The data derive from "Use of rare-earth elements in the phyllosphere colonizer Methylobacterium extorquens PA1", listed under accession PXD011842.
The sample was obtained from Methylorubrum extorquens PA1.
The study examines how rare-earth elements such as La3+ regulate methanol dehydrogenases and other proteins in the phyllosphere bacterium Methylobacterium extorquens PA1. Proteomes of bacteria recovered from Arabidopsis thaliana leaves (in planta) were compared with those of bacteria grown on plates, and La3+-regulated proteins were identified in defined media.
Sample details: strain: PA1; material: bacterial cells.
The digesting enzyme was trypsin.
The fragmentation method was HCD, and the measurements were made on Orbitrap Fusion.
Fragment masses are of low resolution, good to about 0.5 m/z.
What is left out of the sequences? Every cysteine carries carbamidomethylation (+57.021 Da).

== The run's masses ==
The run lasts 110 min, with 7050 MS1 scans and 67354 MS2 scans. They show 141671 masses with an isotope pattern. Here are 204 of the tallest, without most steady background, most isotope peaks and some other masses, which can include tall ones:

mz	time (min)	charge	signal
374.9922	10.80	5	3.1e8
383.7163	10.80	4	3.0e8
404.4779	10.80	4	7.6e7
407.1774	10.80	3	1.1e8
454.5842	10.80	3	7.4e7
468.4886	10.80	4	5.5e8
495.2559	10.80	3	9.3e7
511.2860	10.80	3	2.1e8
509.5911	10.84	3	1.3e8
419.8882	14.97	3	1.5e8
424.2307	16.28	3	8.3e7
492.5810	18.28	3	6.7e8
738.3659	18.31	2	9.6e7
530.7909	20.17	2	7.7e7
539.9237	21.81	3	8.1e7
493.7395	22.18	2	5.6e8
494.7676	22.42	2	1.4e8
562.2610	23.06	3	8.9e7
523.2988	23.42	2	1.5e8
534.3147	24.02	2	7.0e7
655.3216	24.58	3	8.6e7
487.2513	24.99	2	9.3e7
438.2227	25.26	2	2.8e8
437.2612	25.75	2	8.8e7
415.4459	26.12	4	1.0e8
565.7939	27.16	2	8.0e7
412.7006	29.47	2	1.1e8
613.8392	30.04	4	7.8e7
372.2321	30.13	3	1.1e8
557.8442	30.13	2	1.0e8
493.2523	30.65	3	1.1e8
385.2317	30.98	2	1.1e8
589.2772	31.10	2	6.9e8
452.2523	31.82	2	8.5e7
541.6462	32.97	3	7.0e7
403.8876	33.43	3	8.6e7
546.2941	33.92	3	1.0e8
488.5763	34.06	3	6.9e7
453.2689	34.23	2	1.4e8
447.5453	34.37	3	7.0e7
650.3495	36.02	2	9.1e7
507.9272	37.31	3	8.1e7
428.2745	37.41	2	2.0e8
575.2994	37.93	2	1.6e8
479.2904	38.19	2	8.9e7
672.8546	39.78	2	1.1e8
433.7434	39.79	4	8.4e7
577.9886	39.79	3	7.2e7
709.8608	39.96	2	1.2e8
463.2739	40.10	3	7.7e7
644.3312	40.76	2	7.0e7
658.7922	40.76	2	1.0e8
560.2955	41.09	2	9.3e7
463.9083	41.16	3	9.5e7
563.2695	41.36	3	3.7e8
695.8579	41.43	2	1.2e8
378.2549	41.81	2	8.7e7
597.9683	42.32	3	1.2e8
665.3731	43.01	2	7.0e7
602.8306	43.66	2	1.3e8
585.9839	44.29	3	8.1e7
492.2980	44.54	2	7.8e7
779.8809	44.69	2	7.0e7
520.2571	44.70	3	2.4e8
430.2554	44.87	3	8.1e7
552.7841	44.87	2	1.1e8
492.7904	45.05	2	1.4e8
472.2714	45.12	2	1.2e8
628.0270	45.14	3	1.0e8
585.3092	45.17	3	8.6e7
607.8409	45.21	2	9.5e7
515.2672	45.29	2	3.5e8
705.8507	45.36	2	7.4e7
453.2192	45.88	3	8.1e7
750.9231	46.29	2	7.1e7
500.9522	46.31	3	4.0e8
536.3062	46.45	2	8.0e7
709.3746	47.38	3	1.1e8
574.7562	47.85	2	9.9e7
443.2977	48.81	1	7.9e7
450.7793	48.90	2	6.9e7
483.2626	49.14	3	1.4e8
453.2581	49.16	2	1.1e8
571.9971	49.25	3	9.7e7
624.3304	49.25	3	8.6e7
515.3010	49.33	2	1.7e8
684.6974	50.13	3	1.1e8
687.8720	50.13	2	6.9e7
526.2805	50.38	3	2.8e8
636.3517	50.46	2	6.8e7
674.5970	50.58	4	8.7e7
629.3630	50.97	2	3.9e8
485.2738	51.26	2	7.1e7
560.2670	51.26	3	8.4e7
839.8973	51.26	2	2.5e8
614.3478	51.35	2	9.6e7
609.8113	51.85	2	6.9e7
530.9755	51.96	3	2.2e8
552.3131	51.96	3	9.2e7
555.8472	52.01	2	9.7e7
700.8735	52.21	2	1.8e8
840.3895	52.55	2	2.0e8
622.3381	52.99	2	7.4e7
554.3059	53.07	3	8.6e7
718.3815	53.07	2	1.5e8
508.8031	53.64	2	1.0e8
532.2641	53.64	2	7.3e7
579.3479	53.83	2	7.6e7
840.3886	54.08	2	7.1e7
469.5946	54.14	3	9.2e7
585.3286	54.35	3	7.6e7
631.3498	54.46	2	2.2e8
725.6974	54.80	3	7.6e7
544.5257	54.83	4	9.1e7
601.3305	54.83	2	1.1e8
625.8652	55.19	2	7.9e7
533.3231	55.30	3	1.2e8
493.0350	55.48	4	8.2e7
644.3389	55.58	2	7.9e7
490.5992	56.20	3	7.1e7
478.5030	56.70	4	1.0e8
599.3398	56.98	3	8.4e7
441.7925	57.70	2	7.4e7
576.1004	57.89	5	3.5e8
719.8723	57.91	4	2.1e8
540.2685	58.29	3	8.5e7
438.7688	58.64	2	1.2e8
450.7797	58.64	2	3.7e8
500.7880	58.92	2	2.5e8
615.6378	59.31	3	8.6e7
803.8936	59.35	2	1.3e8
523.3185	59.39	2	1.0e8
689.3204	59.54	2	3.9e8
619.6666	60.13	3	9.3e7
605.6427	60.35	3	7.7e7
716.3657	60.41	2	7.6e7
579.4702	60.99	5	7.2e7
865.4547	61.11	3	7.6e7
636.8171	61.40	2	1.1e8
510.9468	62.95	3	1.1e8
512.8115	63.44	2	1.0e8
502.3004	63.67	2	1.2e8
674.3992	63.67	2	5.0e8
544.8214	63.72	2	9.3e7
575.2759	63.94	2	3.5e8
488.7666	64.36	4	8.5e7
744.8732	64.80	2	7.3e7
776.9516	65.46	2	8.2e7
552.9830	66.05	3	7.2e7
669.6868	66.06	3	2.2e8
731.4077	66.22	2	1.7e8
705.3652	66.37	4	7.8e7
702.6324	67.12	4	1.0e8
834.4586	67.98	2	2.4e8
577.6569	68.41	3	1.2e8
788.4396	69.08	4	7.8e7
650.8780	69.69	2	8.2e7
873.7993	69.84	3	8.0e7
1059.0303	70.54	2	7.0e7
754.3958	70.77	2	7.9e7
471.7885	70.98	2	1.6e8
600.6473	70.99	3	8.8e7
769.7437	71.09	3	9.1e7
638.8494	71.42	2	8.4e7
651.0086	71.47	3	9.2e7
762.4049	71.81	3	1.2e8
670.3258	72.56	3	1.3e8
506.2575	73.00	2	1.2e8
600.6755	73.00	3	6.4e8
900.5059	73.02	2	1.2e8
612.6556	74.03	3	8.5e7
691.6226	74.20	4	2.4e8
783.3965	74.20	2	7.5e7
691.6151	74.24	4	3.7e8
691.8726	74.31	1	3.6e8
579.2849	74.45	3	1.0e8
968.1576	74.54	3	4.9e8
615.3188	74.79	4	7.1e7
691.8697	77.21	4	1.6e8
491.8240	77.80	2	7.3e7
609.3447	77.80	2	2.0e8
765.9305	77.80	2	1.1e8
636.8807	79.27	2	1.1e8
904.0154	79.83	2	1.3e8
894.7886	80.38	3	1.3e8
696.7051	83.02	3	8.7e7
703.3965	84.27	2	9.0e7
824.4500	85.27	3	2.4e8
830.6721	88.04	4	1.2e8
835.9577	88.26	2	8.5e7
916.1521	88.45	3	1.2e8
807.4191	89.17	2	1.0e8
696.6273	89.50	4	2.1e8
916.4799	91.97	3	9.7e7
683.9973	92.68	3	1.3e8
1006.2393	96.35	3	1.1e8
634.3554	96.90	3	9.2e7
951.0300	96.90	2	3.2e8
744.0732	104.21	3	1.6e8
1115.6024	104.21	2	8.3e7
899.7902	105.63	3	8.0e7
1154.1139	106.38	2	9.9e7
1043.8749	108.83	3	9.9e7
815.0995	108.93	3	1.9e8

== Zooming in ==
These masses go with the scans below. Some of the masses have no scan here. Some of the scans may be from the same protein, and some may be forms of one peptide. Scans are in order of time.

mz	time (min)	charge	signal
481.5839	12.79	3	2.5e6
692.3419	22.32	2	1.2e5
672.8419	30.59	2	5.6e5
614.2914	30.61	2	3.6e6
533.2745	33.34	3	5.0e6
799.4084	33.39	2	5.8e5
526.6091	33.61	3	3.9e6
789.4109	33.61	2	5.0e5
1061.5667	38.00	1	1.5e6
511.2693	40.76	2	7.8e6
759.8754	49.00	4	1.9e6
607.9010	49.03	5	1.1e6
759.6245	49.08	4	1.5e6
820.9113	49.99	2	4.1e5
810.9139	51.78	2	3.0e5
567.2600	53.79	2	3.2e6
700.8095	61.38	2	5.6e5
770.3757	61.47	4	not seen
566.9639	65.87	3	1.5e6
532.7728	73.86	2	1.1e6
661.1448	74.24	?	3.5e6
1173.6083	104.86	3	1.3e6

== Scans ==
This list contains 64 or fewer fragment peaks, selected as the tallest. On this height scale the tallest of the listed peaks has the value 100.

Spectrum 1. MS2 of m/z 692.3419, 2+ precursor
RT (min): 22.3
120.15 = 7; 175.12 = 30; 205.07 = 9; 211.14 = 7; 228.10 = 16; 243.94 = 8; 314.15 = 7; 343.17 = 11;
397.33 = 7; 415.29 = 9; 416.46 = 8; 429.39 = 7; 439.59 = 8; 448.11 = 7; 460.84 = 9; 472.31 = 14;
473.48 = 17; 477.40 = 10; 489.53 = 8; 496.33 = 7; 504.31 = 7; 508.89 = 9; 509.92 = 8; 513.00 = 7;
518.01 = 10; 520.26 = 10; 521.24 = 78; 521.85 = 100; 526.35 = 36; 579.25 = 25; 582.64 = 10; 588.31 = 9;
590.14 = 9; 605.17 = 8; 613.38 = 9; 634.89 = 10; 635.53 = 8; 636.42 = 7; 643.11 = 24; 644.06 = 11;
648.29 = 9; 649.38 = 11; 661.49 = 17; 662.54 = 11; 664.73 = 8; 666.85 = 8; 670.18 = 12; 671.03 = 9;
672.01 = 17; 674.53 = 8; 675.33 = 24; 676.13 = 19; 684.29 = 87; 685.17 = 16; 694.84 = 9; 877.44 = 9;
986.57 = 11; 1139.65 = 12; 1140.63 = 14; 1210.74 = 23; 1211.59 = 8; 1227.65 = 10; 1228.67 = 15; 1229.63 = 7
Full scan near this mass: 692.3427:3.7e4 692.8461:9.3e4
Explained peaks:
  120.15 Imm-F
  175.12 y1
  211.14 b2-NH3
  228.10 b2
  314.15 y2-NH3
  343.17 b3
  415.29 y3-NH3
  472.31 b4-H2O or y4-NH3
  489.53 y4
  521.24 y8^2
  643.11 y10^2
  684.29 p-NH3^2
  877.44 b7-H2O or y7-NH3
Putative IDs:
1. VQDFNQYGTRR - almost certain
Source protein: Aconitate hydratase (Mchl_2862, B7KPW5, Methylorubrum extorquens)

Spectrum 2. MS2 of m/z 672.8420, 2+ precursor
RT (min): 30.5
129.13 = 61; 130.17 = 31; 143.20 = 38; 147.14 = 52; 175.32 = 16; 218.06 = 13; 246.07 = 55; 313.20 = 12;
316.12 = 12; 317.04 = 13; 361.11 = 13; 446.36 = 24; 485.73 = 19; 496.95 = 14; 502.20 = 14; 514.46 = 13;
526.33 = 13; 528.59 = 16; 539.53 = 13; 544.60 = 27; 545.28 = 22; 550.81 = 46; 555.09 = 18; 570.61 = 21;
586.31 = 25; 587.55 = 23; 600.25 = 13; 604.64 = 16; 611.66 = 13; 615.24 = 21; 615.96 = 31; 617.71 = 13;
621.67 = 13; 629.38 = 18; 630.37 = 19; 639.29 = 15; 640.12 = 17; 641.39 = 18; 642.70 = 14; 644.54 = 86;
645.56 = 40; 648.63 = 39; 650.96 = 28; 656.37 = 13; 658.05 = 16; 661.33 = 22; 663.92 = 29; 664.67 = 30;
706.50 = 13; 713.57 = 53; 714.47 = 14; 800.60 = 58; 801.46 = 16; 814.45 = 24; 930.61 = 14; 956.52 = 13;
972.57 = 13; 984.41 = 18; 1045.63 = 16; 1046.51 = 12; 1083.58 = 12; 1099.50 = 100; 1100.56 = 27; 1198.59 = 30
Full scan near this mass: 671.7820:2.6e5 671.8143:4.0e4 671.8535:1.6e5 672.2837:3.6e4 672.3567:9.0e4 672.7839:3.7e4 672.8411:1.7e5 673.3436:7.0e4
Explained peaks:
  175.32 y1
  246.07 y2
  317.04 y3
  446.36 y4
  544.60 y11^2
  545.28 y5
  629.38 y6-NH3
  663.92 p-H2O^2
  664.67 p-NH3^2
  800.60 b9
  801.46 b9+i
  814.45 y8
  1099.50 b12
  1100.56 b12+i
Putative IDs:
1. LSGSADAPTVEAAR - more likely than not
2. RRSPSGSPCAAAK - less likely
The evidence is split between these peptides.
Source protein: Uncharacterized protein (Mchl_1677, B7KTL3, Methylorubrum extorquens), if the peptide is right

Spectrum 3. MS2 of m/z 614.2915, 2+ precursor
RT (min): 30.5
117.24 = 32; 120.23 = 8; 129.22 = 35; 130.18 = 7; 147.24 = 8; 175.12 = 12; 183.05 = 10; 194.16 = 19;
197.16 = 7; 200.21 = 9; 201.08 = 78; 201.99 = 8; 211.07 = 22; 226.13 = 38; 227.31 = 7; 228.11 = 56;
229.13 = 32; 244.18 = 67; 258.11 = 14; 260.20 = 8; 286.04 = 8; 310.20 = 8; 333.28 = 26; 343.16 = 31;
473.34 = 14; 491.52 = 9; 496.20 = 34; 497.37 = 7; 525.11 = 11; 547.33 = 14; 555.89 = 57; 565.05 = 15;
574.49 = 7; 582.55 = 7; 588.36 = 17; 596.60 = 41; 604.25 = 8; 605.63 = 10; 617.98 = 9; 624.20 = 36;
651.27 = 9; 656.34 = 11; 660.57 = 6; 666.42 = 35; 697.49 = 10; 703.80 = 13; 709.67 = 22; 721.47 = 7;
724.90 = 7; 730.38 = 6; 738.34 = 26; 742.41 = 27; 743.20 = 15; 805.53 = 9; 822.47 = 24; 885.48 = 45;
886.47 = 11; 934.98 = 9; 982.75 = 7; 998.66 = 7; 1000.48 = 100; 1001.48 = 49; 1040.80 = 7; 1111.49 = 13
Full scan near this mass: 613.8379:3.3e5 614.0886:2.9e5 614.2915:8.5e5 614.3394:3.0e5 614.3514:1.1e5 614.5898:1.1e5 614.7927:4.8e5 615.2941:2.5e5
Relative to scan 1, this peptide measures about 156.10 Da lighter. Recurring here: scan 1's b2, b3 and y1. Moved by the same mass, divided by the ion's charge: scan 1's y4 to 333.28 (y3 here), y10^2 to 565.05 (y9^2 here).
Explained peaks:
  120.23 Imm-F
  175.12 y1
  200.21 a2
  211.07 b2-NH3
  228.11 b2
  258.11 y2-H2O
  333.28 y3
  343.16 b3
  473.34 b4-NH3
  496.20 y4
  497.37 y4+i
  565.05 y9^2
  604.25 b5
  624.20 y5
  721.47 y6-NH3
  738.34 y6
  885.48 y7
  886.47 y7+i
  1000.48 y8
  1001.48 y8+i
  1111.49 y9-NH3
Putative IDs:
1. VQDFNQYGTR - almost certain
Source protein: Aconitate hydratase (Mchl_2862, B7KPW5, Methylorubrum extorquens)

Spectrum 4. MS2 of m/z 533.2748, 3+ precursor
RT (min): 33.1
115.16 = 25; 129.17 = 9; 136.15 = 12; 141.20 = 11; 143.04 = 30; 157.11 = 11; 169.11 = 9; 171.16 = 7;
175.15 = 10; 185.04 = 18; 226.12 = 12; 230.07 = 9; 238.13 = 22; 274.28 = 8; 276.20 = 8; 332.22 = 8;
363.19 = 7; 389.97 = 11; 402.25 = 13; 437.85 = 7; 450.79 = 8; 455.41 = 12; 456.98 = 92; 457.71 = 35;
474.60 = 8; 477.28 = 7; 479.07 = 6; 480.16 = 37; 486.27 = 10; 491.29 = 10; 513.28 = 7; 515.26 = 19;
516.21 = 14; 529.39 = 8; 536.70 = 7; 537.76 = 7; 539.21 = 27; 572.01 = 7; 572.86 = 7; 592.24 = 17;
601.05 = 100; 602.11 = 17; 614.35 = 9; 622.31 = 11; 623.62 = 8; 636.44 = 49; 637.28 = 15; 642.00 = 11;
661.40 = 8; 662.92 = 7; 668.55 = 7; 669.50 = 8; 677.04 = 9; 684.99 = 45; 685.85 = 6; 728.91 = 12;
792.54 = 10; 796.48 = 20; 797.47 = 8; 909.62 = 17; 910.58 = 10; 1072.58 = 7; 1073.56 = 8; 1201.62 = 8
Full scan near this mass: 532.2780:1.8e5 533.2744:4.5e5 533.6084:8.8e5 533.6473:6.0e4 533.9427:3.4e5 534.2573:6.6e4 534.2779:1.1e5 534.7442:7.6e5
Explained peaks:
  115.16 a2
  136.15 Imm-Y
  143.04 b2
  157.11 y1-H2O
  175.15 y1
  230.07 b3
  274.28 y2
  402.25 y3
  455.41 y7^2 or b6
  456.98 b10-H2O^2 or y12^3
  480.16 y13-H2O^3
  486.27 y13^3
  536.70 y8^2
  539.21 y4
  601.05 y10^2
  636.44 y11^2
  662.92 b13^2
  668.55 y5
  684.99 y12^2
  796.48 y6
  797.47 y6+i
  909.62 y7
  910.58 y7+i
  1072.58 y8
Putative IDs:
1. AASPAGAYLQEHQVR - almost certain
Source protein: Aconitate hydratase (Mchl_2862, B7KPW5, Methylorubrum extorquens)

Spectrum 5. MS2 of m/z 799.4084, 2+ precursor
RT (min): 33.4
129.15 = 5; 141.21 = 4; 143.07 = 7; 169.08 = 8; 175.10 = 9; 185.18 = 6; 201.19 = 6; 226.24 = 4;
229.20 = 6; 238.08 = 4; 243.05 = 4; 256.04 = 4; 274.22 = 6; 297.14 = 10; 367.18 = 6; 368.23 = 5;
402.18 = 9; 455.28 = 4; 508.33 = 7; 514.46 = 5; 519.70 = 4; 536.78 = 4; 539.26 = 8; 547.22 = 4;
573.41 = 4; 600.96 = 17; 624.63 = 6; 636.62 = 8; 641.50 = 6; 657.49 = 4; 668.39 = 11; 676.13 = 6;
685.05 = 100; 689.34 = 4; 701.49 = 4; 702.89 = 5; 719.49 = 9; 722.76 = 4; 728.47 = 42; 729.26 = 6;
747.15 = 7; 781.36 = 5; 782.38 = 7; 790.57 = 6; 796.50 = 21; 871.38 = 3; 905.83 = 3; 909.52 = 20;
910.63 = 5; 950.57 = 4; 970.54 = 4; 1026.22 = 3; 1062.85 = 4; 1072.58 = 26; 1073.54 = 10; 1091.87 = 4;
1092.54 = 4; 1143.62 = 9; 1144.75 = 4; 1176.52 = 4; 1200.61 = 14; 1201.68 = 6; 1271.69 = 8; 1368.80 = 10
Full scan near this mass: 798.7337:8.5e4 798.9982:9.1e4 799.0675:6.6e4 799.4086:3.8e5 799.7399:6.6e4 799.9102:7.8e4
Same neutral mass as scan 4, in a different charge state and at about the same time. Recurring here: that scan's y5, y6, y7, y8, y8^2, y10^2, y11^2 and y12^2.
Explained peaks:
  143.07 b2
  175.10 y1
  274.22 y2
  402.18 y3
  455.28 b6
  508.33 b7-H2O
  536.78 y8^2
  539.26 y4
  600.96 y10^2
  636.62 y11^2
  668.39 y5
  685.05 y12^2
  689.34 b8
  719.49 y13-H2O^2
  728.47 y13^2
  790.57 p-H2O^2
  796.50 y6
  909.52 y7
  910.63 y7+i
  1072.58 y8
  1073.54 y8+i
  1143.62 y9
  1144.75 y9+i
  1200.61 y10
  1201.68 y10+i
  1271.69 y11
  1368.80 y12
Putative IDs:
1. AASPAGAYLQEHQVR - almost certain
Source protein: Aconitate hydratase (Mchl_2862, B7KPW5, Methylorubrum extorquens)

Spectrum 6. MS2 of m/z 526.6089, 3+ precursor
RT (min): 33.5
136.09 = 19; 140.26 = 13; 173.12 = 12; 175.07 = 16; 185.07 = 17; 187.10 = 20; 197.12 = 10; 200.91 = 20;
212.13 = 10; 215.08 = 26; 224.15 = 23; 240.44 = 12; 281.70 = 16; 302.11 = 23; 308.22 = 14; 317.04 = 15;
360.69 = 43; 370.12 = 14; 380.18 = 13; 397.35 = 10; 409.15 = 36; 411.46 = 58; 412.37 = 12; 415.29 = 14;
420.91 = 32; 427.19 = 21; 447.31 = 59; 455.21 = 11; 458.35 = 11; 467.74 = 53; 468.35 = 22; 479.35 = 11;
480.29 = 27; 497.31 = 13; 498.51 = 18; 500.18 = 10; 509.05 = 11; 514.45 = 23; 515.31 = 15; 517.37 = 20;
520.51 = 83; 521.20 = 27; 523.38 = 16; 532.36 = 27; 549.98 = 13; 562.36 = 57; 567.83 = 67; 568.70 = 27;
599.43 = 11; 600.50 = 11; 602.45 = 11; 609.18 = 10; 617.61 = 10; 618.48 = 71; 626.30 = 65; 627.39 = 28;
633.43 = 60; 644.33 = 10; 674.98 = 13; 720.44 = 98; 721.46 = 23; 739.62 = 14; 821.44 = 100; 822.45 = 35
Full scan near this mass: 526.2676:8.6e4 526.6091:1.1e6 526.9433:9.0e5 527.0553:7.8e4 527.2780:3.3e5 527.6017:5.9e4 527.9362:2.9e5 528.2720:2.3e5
Explained peaks:
  175.07 y1
  212.13 b2-H2O
  360.69 y7^2
  411.46 y8^2
  420.91 b8-H2O^2
  447.31 y4
  467.74 y9^2
  497.31 b5-H2O
  509.05 b10^2
  532.36 y10^2
  562.36 y5
  567.83 y11^2
  618.48 y12^2
  633.43 y6
  644.33 b6
  674.98 y13^2
  720.44 y7
  721.46 y7+i
  821.44 y8
  822.45 y8+i
Putative IDs:
1. QTLTAEITSADGSKR - almost certain
Source protein: Aconitate hydratase (Mchl_2862, B7KPW5, Methylorubrum extorquens)

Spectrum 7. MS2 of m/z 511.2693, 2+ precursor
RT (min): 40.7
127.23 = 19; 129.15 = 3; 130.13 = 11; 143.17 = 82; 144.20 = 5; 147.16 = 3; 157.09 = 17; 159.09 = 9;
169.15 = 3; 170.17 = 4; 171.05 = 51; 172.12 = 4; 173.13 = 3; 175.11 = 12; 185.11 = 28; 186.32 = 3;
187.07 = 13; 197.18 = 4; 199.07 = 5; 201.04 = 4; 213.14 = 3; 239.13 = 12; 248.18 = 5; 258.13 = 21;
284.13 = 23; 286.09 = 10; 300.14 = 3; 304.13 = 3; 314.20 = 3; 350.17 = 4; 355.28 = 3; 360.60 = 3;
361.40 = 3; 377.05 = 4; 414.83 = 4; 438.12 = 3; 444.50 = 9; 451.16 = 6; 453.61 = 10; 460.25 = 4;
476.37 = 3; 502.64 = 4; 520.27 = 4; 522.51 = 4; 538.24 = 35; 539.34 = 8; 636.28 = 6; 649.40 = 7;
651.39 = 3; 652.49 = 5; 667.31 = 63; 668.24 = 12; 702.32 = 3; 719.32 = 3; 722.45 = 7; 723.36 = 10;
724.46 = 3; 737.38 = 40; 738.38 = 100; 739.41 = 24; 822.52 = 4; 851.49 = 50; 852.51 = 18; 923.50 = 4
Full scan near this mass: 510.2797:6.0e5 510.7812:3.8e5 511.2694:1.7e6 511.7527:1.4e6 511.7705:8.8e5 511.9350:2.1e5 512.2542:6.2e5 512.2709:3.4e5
Explained peaks:
  143.17 a2
  157.09 y1-H2O
  171.05 b2
  175.11 y1
  284.13 b3
  286.09 y2-H2O
  304.13 y2
  355.28 b4
  451.16 y3
  520.27 y4-H2O
  538.24 y4
  539.34 y4+i
  667.31 y5
  668.24 y5+i
  738.38 y6
  739.41 y6+i
  851.49 y7
  852.51 y7+i
Putative IDs:
1. AVIAESFER - almost certain
Source protein: Aconitate hydratase (Mchl_2862, B7KPW5, Methylorubrum extorquens)

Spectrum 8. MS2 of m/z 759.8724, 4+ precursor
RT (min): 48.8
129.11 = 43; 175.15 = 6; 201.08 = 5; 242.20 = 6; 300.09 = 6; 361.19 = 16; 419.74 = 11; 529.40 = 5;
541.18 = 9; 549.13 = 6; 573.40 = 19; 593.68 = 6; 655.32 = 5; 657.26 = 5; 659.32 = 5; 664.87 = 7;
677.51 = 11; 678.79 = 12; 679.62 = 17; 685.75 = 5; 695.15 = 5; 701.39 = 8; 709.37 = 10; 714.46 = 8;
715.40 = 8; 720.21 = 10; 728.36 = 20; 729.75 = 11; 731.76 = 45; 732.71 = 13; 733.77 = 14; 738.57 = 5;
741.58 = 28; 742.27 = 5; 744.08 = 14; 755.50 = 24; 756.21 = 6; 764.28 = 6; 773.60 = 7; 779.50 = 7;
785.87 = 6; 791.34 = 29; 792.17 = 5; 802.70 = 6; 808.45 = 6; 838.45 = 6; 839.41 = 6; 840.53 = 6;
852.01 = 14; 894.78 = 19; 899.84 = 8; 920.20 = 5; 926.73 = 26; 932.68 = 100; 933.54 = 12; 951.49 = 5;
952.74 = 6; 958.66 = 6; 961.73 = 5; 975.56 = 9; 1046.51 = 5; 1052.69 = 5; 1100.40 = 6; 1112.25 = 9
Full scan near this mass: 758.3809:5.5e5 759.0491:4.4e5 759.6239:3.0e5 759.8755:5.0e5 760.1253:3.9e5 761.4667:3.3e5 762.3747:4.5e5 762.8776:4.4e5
Explained peaks:
  175.15 y1
  242.20 b2
  361.19 y3
  419.74 y7^2
  573.40 y5
  679.62 b12^2
  701.39 y6
  714.46 b6
  720.21 b13-H2O^2 or b13-NH3^2
  733.77 b20^3
  741.58 y13^2
  755.50 p-H2O^4
  791.34 y14^2
  838.45 y7
  840.53 y15^2
  852.01 y23^3
  894.78 y24^3
  899.84 b17^2
  926.73 y17^2
  932.68 y25^3
  951.49 y8
  975.56 y26^3
  1052.69 y9
Putative IDs:
1. IKNQMVRDEAGN(+0.98)VVEGGWTLHQPDGER - less likely
2. IKNQMVRDEAGNVVEGGWTLHQPDGER at M+1 - less likely
3. IKN(+0.98)QMVRDEAGNVVEGGWTLHQPDGER - less likely
Source protein: Aconitate hydratase (Mchl_2862, B7KPW5, Methylorubrum extorquens), if the peptide is right

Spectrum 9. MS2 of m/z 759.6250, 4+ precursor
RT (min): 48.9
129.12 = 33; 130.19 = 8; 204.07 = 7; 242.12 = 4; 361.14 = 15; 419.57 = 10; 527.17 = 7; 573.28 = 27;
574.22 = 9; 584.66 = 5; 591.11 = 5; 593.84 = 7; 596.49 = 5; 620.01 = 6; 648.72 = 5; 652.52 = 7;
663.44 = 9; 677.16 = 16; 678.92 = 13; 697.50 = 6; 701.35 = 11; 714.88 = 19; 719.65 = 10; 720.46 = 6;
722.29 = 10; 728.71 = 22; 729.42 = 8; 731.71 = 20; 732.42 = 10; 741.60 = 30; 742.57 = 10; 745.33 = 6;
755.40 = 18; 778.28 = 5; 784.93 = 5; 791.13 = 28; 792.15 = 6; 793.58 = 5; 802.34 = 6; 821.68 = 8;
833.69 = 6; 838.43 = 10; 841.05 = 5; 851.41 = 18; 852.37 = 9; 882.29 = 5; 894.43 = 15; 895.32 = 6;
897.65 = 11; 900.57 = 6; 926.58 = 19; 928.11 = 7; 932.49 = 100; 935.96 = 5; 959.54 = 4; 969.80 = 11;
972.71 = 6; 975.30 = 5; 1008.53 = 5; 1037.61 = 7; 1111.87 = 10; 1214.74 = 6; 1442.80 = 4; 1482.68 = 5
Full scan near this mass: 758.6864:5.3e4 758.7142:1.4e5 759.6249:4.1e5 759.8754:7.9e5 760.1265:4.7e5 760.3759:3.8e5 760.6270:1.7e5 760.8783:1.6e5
Explained peaks:
  242.12 b2
  361.14 y3
  573.28 y5
  574.22 y5+i
  620.01 y10^2
  677.16 y12^2
  678.92 b12^2
  701.35 y6
  719.65 b13-H2O^2
  728.71 b13^2
  732.42 y13-H2O^2
  741.60 y13^2
  755.40 p-H2O^4
  791.13 y14^2
  838.43 y7
  851.41 y23^3
  894.43 y24^3
  897.65 y16^2
  932.49 y25^3
  1214.74 a11
Putative IDs:
1. IKNQMVRDEAGNVVEGGWTLHQPDGER - almost certain
Source protein: Aconitate hydratase (Mchl_2862, B7KPW5, Methylorubrum extorquens)

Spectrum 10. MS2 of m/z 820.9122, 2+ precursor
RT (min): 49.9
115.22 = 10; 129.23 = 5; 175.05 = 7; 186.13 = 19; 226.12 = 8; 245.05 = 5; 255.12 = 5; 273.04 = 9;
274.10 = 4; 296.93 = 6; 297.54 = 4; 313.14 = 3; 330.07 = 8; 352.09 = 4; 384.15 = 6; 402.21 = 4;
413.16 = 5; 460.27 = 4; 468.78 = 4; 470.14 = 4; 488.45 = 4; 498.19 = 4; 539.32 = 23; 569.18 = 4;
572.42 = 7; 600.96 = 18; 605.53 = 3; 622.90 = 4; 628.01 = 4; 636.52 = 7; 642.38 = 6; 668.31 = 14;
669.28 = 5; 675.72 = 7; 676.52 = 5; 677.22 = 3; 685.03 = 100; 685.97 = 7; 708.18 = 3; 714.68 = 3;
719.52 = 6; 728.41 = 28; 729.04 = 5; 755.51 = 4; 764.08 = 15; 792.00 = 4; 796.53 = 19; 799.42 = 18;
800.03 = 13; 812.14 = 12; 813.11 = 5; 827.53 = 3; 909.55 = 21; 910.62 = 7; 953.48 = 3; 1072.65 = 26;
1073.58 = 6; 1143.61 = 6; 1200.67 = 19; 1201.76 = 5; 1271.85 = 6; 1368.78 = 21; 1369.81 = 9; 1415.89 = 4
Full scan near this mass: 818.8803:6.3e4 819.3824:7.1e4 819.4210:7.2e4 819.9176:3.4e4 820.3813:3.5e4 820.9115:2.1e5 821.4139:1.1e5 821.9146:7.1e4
Against scan 4, the neutral mass is about 43.01 Da heavier. Recurring here: that scan's y4, y5, y6, y7, y8, y10^2, y11^2 and y12^2. Moved by the same mass: scan 4's b2 to 186.13, b3 to 273.04.
Explained peaks:
  115.22 b1
  175.05 y1
  186.13 b2
  255.12 b3-H2O
  273.04 b3
  402.21 y3
  498.19 b6
  539.32 y4
  569.18 b7
  572.42 y9^2
  600.96 y10^2
  636.52 y11^2
  668.31 y5
  669.28 y5+i
  685.03 y12^2
  728.41 y13^2
  764.08 y14^2
  796.53 y6
  812.14 p-H2O^2
  827.53 b9-H2O
  909.55 y7
  910.62 y7+i
  1072.65 y8
  1073.58 y8+i
  1143.61 y9
  1200.67 y10
  1201.76 y10+i
  1271.85 y11
  1368.78 y12
  1369.81 y12+i
Putative IDs:
1. (+43.01)-AASPAGAYLQEHQVR - highly likely
Source protein: Aconitate hydratase (Mchl_2862, B7KPW5, Methylorubrum extorquens)

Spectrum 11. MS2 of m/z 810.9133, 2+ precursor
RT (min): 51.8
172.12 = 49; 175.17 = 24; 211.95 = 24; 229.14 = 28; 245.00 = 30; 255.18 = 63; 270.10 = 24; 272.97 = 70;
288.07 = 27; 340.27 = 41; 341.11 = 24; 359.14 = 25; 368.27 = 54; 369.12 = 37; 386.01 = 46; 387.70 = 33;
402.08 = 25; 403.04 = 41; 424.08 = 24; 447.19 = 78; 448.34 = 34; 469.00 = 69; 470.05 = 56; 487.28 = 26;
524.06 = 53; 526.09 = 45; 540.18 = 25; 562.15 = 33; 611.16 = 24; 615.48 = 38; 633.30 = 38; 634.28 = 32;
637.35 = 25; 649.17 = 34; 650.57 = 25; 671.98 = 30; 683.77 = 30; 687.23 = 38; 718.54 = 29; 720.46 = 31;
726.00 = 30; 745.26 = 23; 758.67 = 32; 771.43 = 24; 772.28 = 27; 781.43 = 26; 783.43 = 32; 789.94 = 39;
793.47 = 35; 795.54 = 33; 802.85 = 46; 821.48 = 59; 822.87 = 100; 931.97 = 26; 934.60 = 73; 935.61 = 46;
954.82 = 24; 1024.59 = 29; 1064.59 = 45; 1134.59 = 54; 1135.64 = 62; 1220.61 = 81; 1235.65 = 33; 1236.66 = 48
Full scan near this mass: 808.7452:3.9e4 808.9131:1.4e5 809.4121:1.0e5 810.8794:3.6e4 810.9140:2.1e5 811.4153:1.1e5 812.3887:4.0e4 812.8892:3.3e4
Relative to scan 6, this peptide measures about 43.01 Da heavier. Shared peaks include that scan's y1, y4, y5, y6, y7 and y8. Shifted by that mass: that scan's b6 to 687.23.
Explained peaks:
  172.12 b1
  175.17 y1
  245.00 a2
  255.18 b2-H2O
  272.97 b2
  386.01 b3
  447.19 y4
  487.28 b4
  540.18 b5-H2O
  562.15 y5
  633.30 y6
  687.23 b6
  720.46 y7
  821.48 y8
  934.60 y9
  935.61 y9+i
  1134.59 y11
  1235.65 y12
Putative IDs:
1. (+43.01)-QTLTAEITSADGSKR - highly likely
Source protein: Aconitate hydratase (Mchl_2862, B7KPW5, Methylorubrum extorquens)

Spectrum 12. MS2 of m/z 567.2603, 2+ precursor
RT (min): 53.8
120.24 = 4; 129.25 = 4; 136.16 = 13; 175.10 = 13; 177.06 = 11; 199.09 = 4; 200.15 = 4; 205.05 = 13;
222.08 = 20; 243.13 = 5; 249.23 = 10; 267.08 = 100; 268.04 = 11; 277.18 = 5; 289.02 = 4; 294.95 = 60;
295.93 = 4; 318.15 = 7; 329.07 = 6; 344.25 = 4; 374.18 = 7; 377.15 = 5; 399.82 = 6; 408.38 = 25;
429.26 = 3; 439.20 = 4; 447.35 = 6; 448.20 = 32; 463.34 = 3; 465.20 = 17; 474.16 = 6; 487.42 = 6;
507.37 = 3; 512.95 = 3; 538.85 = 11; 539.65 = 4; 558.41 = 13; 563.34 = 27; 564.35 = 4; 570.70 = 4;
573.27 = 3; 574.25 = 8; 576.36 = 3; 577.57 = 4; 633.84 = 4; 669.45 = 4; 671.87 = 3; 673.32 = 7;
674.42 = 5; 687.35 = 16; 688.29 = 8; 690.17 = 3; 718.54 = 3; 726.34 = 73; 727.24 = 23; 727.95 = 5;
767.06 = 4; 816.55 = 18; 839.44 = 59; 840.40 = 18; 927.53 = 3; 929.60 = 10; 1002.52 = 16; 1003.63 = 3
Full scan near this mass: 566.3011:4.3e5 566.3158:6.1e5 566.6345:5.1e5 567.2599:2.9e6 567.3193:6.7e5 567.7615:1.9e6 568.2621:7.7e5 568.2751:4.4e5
Explained peaks:
  136.16 Imm-Y
  175.10 y1
  267.08 a2
  277.18 b2-H2O
  294.95 b2
  377.15 y3
  408.38 b3
  448.20 y4
  558.41 p-H2O^2
  563.34 y5
  564.35 y5+i
  726.34 y6
  727.24 y6+i
  839.44 y7
  840.40 y7+i
  1002.52 y8
  1003.63 y8+i
Putative IDs:
1. MYIYDAAMR - almost certain
Source protein: Aconitate hydratase (Mchl_2862, B7KPW5, Methylorubrum extorquens)

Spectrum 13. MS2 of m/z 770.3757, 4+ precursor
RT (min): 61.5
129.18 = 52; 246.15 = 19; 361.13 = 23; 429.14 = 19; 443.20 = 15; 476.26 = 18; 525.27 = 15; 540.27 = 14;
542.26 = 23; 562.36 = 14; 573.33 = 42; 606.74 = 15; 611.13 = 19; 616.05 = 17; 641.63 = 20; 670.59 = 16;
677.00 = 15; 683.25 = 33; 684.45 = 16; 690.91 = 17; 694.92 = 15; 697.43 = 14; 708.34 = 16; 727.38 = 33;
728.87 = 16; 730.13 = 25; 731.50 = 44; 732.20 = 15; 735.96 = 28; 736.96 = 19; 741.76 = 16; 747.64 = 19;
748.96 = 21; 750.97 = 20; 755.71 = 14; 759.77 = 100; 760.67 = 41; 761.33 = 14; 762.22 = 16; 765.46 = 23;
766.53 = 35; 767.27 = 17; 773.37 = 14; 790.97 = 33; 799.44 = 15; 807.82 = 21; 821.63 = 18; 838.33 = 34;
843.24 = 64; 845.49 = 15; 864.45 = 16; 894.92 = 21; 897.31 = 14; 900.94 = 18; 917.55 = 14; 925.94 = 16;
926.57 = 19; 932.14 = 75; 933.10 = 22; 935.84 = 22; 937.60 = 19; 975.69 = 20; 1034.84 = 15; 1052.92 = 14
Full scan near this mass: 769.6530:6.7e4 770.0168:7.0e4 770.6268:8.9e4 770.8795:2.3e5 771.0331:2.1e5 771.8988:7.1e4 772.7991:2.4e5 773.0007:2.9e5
Compared with scan 9, this peptide measures about 43.00 Da heavier. Recurring here: that scan's y3, y5, y7, y12^2, y14^2, y16^2 and y25^3.
Explained peaks:
  129.18 a1
  361.13 y3
  476.26 y4
  573.33 y5
  677.00 y12^2
  790.97 y14^2
  799.44 b14^2
  838.33 y7
  897.31 y16^2
  925.94 y17^2 or b25^3
  932.14 y25^3
Putative IDs:
1. (+43.01)-IKNQMVRDEAGNVVEGGWTLHQPDGER - about even
Source protein: Aconitate hydratase (Mchl_2862, B7KPW5, Methylorubrum extorquens), if the peptide is right

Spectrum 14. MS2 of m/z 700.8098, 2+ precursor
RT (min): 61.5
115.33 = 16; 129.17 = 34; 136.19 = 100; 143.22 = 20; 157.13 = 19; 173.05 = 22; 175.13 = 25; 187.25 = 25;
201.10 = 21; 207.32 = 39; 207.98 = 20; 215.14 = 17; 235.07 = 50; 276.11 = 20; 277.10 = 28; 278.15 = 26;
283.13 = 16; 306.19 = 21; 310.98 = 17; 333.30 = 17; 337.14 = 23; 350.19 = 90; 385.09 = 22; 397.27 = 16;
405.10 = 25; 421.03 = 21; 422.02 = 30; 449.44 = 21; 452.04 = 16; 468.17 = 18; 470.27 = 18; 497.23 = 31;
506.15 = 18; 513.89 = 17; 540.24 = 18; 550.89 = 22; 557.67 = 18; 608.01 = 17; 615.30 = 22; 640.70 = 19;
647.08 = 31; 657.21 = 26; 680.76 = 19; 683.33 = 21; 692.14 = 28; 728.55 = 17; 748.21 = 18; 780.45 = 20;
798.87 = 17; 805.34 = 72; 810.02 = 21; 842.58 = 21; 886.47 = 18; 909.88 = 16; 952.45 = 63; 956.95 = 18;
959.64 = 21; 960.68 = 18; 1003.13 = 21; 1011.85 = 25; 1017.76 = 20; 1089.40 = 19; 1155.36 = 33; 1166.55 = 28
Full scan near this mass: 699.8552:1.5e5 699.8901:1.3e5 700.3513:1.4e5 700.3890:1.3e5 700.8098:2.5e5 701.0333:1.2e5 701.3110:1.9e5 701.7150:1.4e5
Explained peaks:
  129.17 y1-H2O
  207.32 a2
  235.07 b2
  333.30 y2
  350.19 b3
  748.21 y6
  805.34 y7
  952.45 y8
  1166.55 y10
Putative IDs:
1. YADVFGGDENWK - almost certain
Source protein: Aconitate hydratase (Mchl_2862, B7KPW5, Methylorubrum extorquens)

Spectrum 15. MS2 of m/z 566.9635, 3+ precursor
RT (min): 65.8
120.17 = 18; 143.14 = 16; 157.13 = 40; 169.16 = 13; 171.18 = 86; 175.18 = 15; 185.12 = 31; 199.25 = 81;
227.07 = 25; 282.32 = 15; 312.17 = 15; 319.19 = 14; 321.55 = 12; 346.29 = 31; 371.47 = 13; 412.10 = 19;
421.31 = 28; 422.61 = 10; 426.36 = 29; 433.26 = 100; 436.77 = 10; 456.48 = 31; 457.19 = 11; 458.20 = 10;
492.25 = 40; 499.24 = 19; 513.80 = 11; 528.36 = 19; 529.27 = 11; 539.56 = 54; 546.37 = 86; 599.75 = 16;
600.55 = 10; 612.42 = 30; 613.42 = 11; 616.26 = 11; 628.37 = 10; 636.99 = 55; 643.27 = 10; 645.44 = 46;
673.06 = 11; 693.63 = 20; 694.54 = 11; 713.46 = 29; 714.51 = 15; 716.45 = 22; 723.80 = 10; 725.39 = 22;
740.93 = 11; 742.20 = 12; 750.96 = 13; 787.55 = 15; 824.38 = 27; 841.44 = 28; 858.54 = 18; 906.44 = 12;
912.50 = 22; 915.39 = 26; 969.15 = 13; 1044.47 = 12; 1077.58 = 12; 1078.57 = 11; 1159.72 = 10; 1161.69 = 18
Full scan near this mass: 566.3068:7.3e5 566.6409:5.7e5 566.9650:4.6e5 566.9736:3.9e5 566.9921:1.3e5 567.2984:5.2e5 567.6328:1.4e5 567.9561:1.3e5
Explained peaks:
  157.13 y1-H2O or a2
  175.18 y1
  185.12 b2
  346.29 y3
  433.26 y4
  456.48 b9^2
  492.25 b10^2
  546.37 y5
  628.37 y6-NH3
  643.27 b6
  645.44 y6
  716.45 y7
  725.39 b7-NH3
  787.55 y8
  841.44 b8
  858.54 y9
  912.50 b9
Putative IDs:
1. AINDNDVVAAAVLSGNR - almost certain
Source protein: Aconitate hydratase (Mchl_2862, B7KPW5, Methylorubrum extorquens)

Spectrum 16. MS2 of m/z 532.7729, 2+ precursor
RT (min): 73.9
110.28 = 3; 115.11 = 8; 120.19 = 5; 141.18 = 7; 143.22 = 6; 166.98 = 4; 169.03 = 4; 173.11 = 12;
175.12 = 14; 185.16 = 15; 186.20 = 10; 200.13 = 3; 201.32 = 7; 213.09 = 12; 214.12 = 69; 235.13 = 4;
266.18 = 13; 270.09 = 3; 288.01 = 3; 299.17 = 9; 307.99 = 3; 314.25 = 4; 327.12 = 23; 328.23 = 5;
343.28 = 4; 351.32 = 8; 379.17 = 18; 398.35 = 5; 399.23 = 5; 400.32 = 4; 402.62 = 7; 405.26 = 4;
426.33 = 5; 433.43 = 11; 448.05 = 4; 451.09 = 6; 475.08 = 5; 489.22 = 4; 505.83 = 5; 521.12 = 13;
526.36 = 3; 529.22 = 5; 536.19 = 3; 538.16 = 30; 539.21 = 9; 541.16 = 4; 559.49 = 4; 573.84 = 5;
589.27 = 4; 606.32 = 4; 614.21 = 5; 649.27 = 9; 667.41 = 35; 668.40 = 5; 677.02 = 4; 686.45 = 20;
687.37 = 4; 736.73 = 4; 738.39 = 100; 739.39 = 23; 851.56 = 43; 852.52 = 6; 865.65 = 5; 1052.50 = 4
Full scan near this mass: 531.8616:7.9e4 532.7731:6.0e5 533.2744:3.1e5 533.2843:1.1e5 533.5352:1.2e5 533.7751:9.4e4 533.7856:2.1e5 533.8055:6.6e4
Relative to scan 7, this peptide measures about 43.01 Da heavier. Shared peaks include scan 7's y1, y3, y4, y5, y6 and y7. Moved by the same mass: scan 7's b2 to 214.12, b3 to 327.12, b4 to 398.35.
Explained peaks:
  115.11 b1
  120.19 Imm-F
  175.12 y1
  214.12 b2
  299.17 a3
  327.12 b3
  398.35 b4
  426.33 y7^2
  451.09 y3
  521.12 y4-NH3
  538.16 y4
  539.21 y4+i
  614.21 b6
  649.27 y5-H2O
  667.41 y5
  668.40 y5+i
  738.39 y6
  739.39 y6+i
  851.56 y7
  852.52 y7+i
Putative IDs:
1. (+43.01)-AVIAESFER - highly likely
Source protein: Aconitate hydratase (Mchl_2862, B7KPW5, Methylorubrum extorquens)

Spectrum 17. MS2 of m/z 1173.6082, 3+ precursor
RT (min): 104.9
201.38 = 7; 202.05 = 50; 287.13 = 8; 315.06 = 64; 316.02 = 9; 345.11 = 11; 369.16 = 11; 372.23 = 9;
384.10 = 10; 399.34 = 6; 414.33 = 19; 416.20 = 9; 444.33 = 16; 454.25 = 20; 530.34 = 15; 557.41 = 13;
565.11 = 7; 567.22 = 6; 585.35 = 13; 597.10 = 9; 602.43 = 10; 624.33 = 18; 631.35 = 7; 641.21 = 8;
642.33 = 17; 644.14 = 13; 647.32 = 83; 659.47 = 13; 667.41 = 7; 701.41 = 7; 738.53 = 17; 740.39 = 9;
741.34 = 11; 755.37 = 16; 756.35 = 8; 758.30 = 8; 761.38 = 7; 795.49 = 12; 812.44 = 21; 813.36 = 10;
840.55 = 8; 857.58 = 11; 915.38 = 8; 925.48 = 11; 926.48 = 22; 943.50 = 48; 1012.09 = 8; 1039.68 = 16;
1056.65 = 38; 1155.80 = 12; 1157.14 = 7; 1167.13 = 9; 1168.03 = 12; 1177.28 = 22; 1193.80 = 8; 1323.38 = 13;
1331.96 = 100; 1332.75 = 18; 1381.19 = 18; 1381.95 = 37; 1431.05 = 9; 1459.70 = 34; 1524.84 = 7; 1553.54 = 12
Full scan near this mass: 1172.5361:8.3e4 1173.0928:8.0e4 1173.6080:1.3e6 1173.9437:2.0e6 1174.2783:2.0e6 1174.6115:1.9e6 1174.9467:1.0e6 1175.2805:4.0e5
Explained peaks:
  202.05 b2
  287.13 a3
  315.06 b3
  414.33 b4
  454.25 b5-NH3
  585.35 b6-NH3
  602.43 b6
  641.21 b7-H2O
  642.33 b7-NH3
  659.47 b7
  740.39 b8-H2O
  741.34 b8-NH3
  758.30 b8
  840.55 b9-NH3
  857.58 b9
  926.48 a10
  1039.68 y19^2
  1177.28 y21^2
  1331.96 y24^2
  1381.19 y25^2
  1431.05 y26^2
  1459.70 y27^2
  1524.84 y28^2
  1553.54 y29^2
Putative IDs:
1. SNLVGMGVVPLVFQGEESWESLGLKGDETVTIK - highly likely
Source protein: Aconitate hydratase (Mchl_2862, B7KPW5, Methylorubrum extorquens)

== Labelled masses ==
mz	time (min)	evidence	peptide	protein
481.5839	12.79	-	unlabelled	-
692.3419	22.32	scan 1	VQDFNQYGTRR	Aconitate hydratase (B7KPW5)
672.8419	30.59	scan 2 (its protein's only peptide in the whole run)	LSGSADAPTVEAAR (uncertain)	Uncharacterized protein (B7KTL3), if the peptide is right (rests on one peptide)
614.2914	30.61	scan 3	VQDFNQYGTR	Aconitate hydratase (B7KPW5)
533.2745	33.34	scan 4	AASPAGAYLQEHQVR	Aconitate hydratase (B7KPW5)
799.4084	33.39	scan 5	AASPAGAYLQEHQVR	Aconitate hydratase (B7KPW5)
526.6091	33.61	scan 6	QTLTAEITSADGSKR	Aconitate hydratase (B7KPW5)
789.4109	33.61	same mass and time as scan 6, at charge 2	QTLTAEITSADGSKR	Aconitate hydratase (B7KPW5)
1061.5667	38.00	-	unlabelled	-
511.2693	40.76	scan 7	AVIAESFER	Aconitate hydratase (B7KPW5)
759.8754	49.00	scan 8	IKNQMVRDEAGN(+0.98)VVEGGWTLHQPDGER (only a guess)	Aconitate hydratase (B7KPW5), if the peptide is right
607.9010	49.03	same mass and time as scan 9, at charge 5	IKNQMVRDEAGNVVEGGWTLHQPDGER	Aconitate hydratase (B7KPW5)
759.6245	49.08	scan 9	IKNQMVRDEAGNVVEGGWTLHQPDGER	Aconitate hydratase (B7KPW5)
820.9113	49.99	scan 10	(+43.01)-AASPAGAYLQEHQVR	Aconitate hydratase (B7KPW5)
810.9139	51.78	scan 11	(+43.01)-QTLTAEITSADGSKR	Aconitate hydratase (B7KPW5)
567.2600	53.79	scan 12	MYIYDAAMR	Aconitate hydratase (B7KPW5)
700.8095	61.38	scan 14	YADVFGGDENWK	Aconitate hydratase (B7KPW5)
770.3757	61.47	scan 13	(+43.01)-IKNQMVRDEAGNVVEGGWTLHQPDGER (uncertain)	Aconitate hydratase (B7KPW5), if the peptide is right
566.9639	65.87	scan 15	AINDNDVVAAAVLSGNR	Aconitate hydratase (B7KPW5)
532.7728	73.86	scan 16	(+43.01)-AVIAESFER	Aconitate hydratase (B7KPW5)
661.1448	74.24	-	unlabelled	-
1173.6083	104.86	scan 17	SNLVGMGVVPLVFQGEESWESLGLKGDETVTIK	Aconitate hydratase (B7KPW5)

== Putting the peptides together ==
- Scans 1, 3, 4, 5, 6, 7, 9, 10, 11, 12, 14, 15, 16 and 17: 10 peptides of Aconitate hydratase (Mchl_2862, B7KPW5, Methylorubrum extorquens). These scans cover residues 519-535, 612-623, 687-712, 728-763, 799-807, 811-843 and 853-867 of its 899 residues. Scans 8 and 13 may belong here too.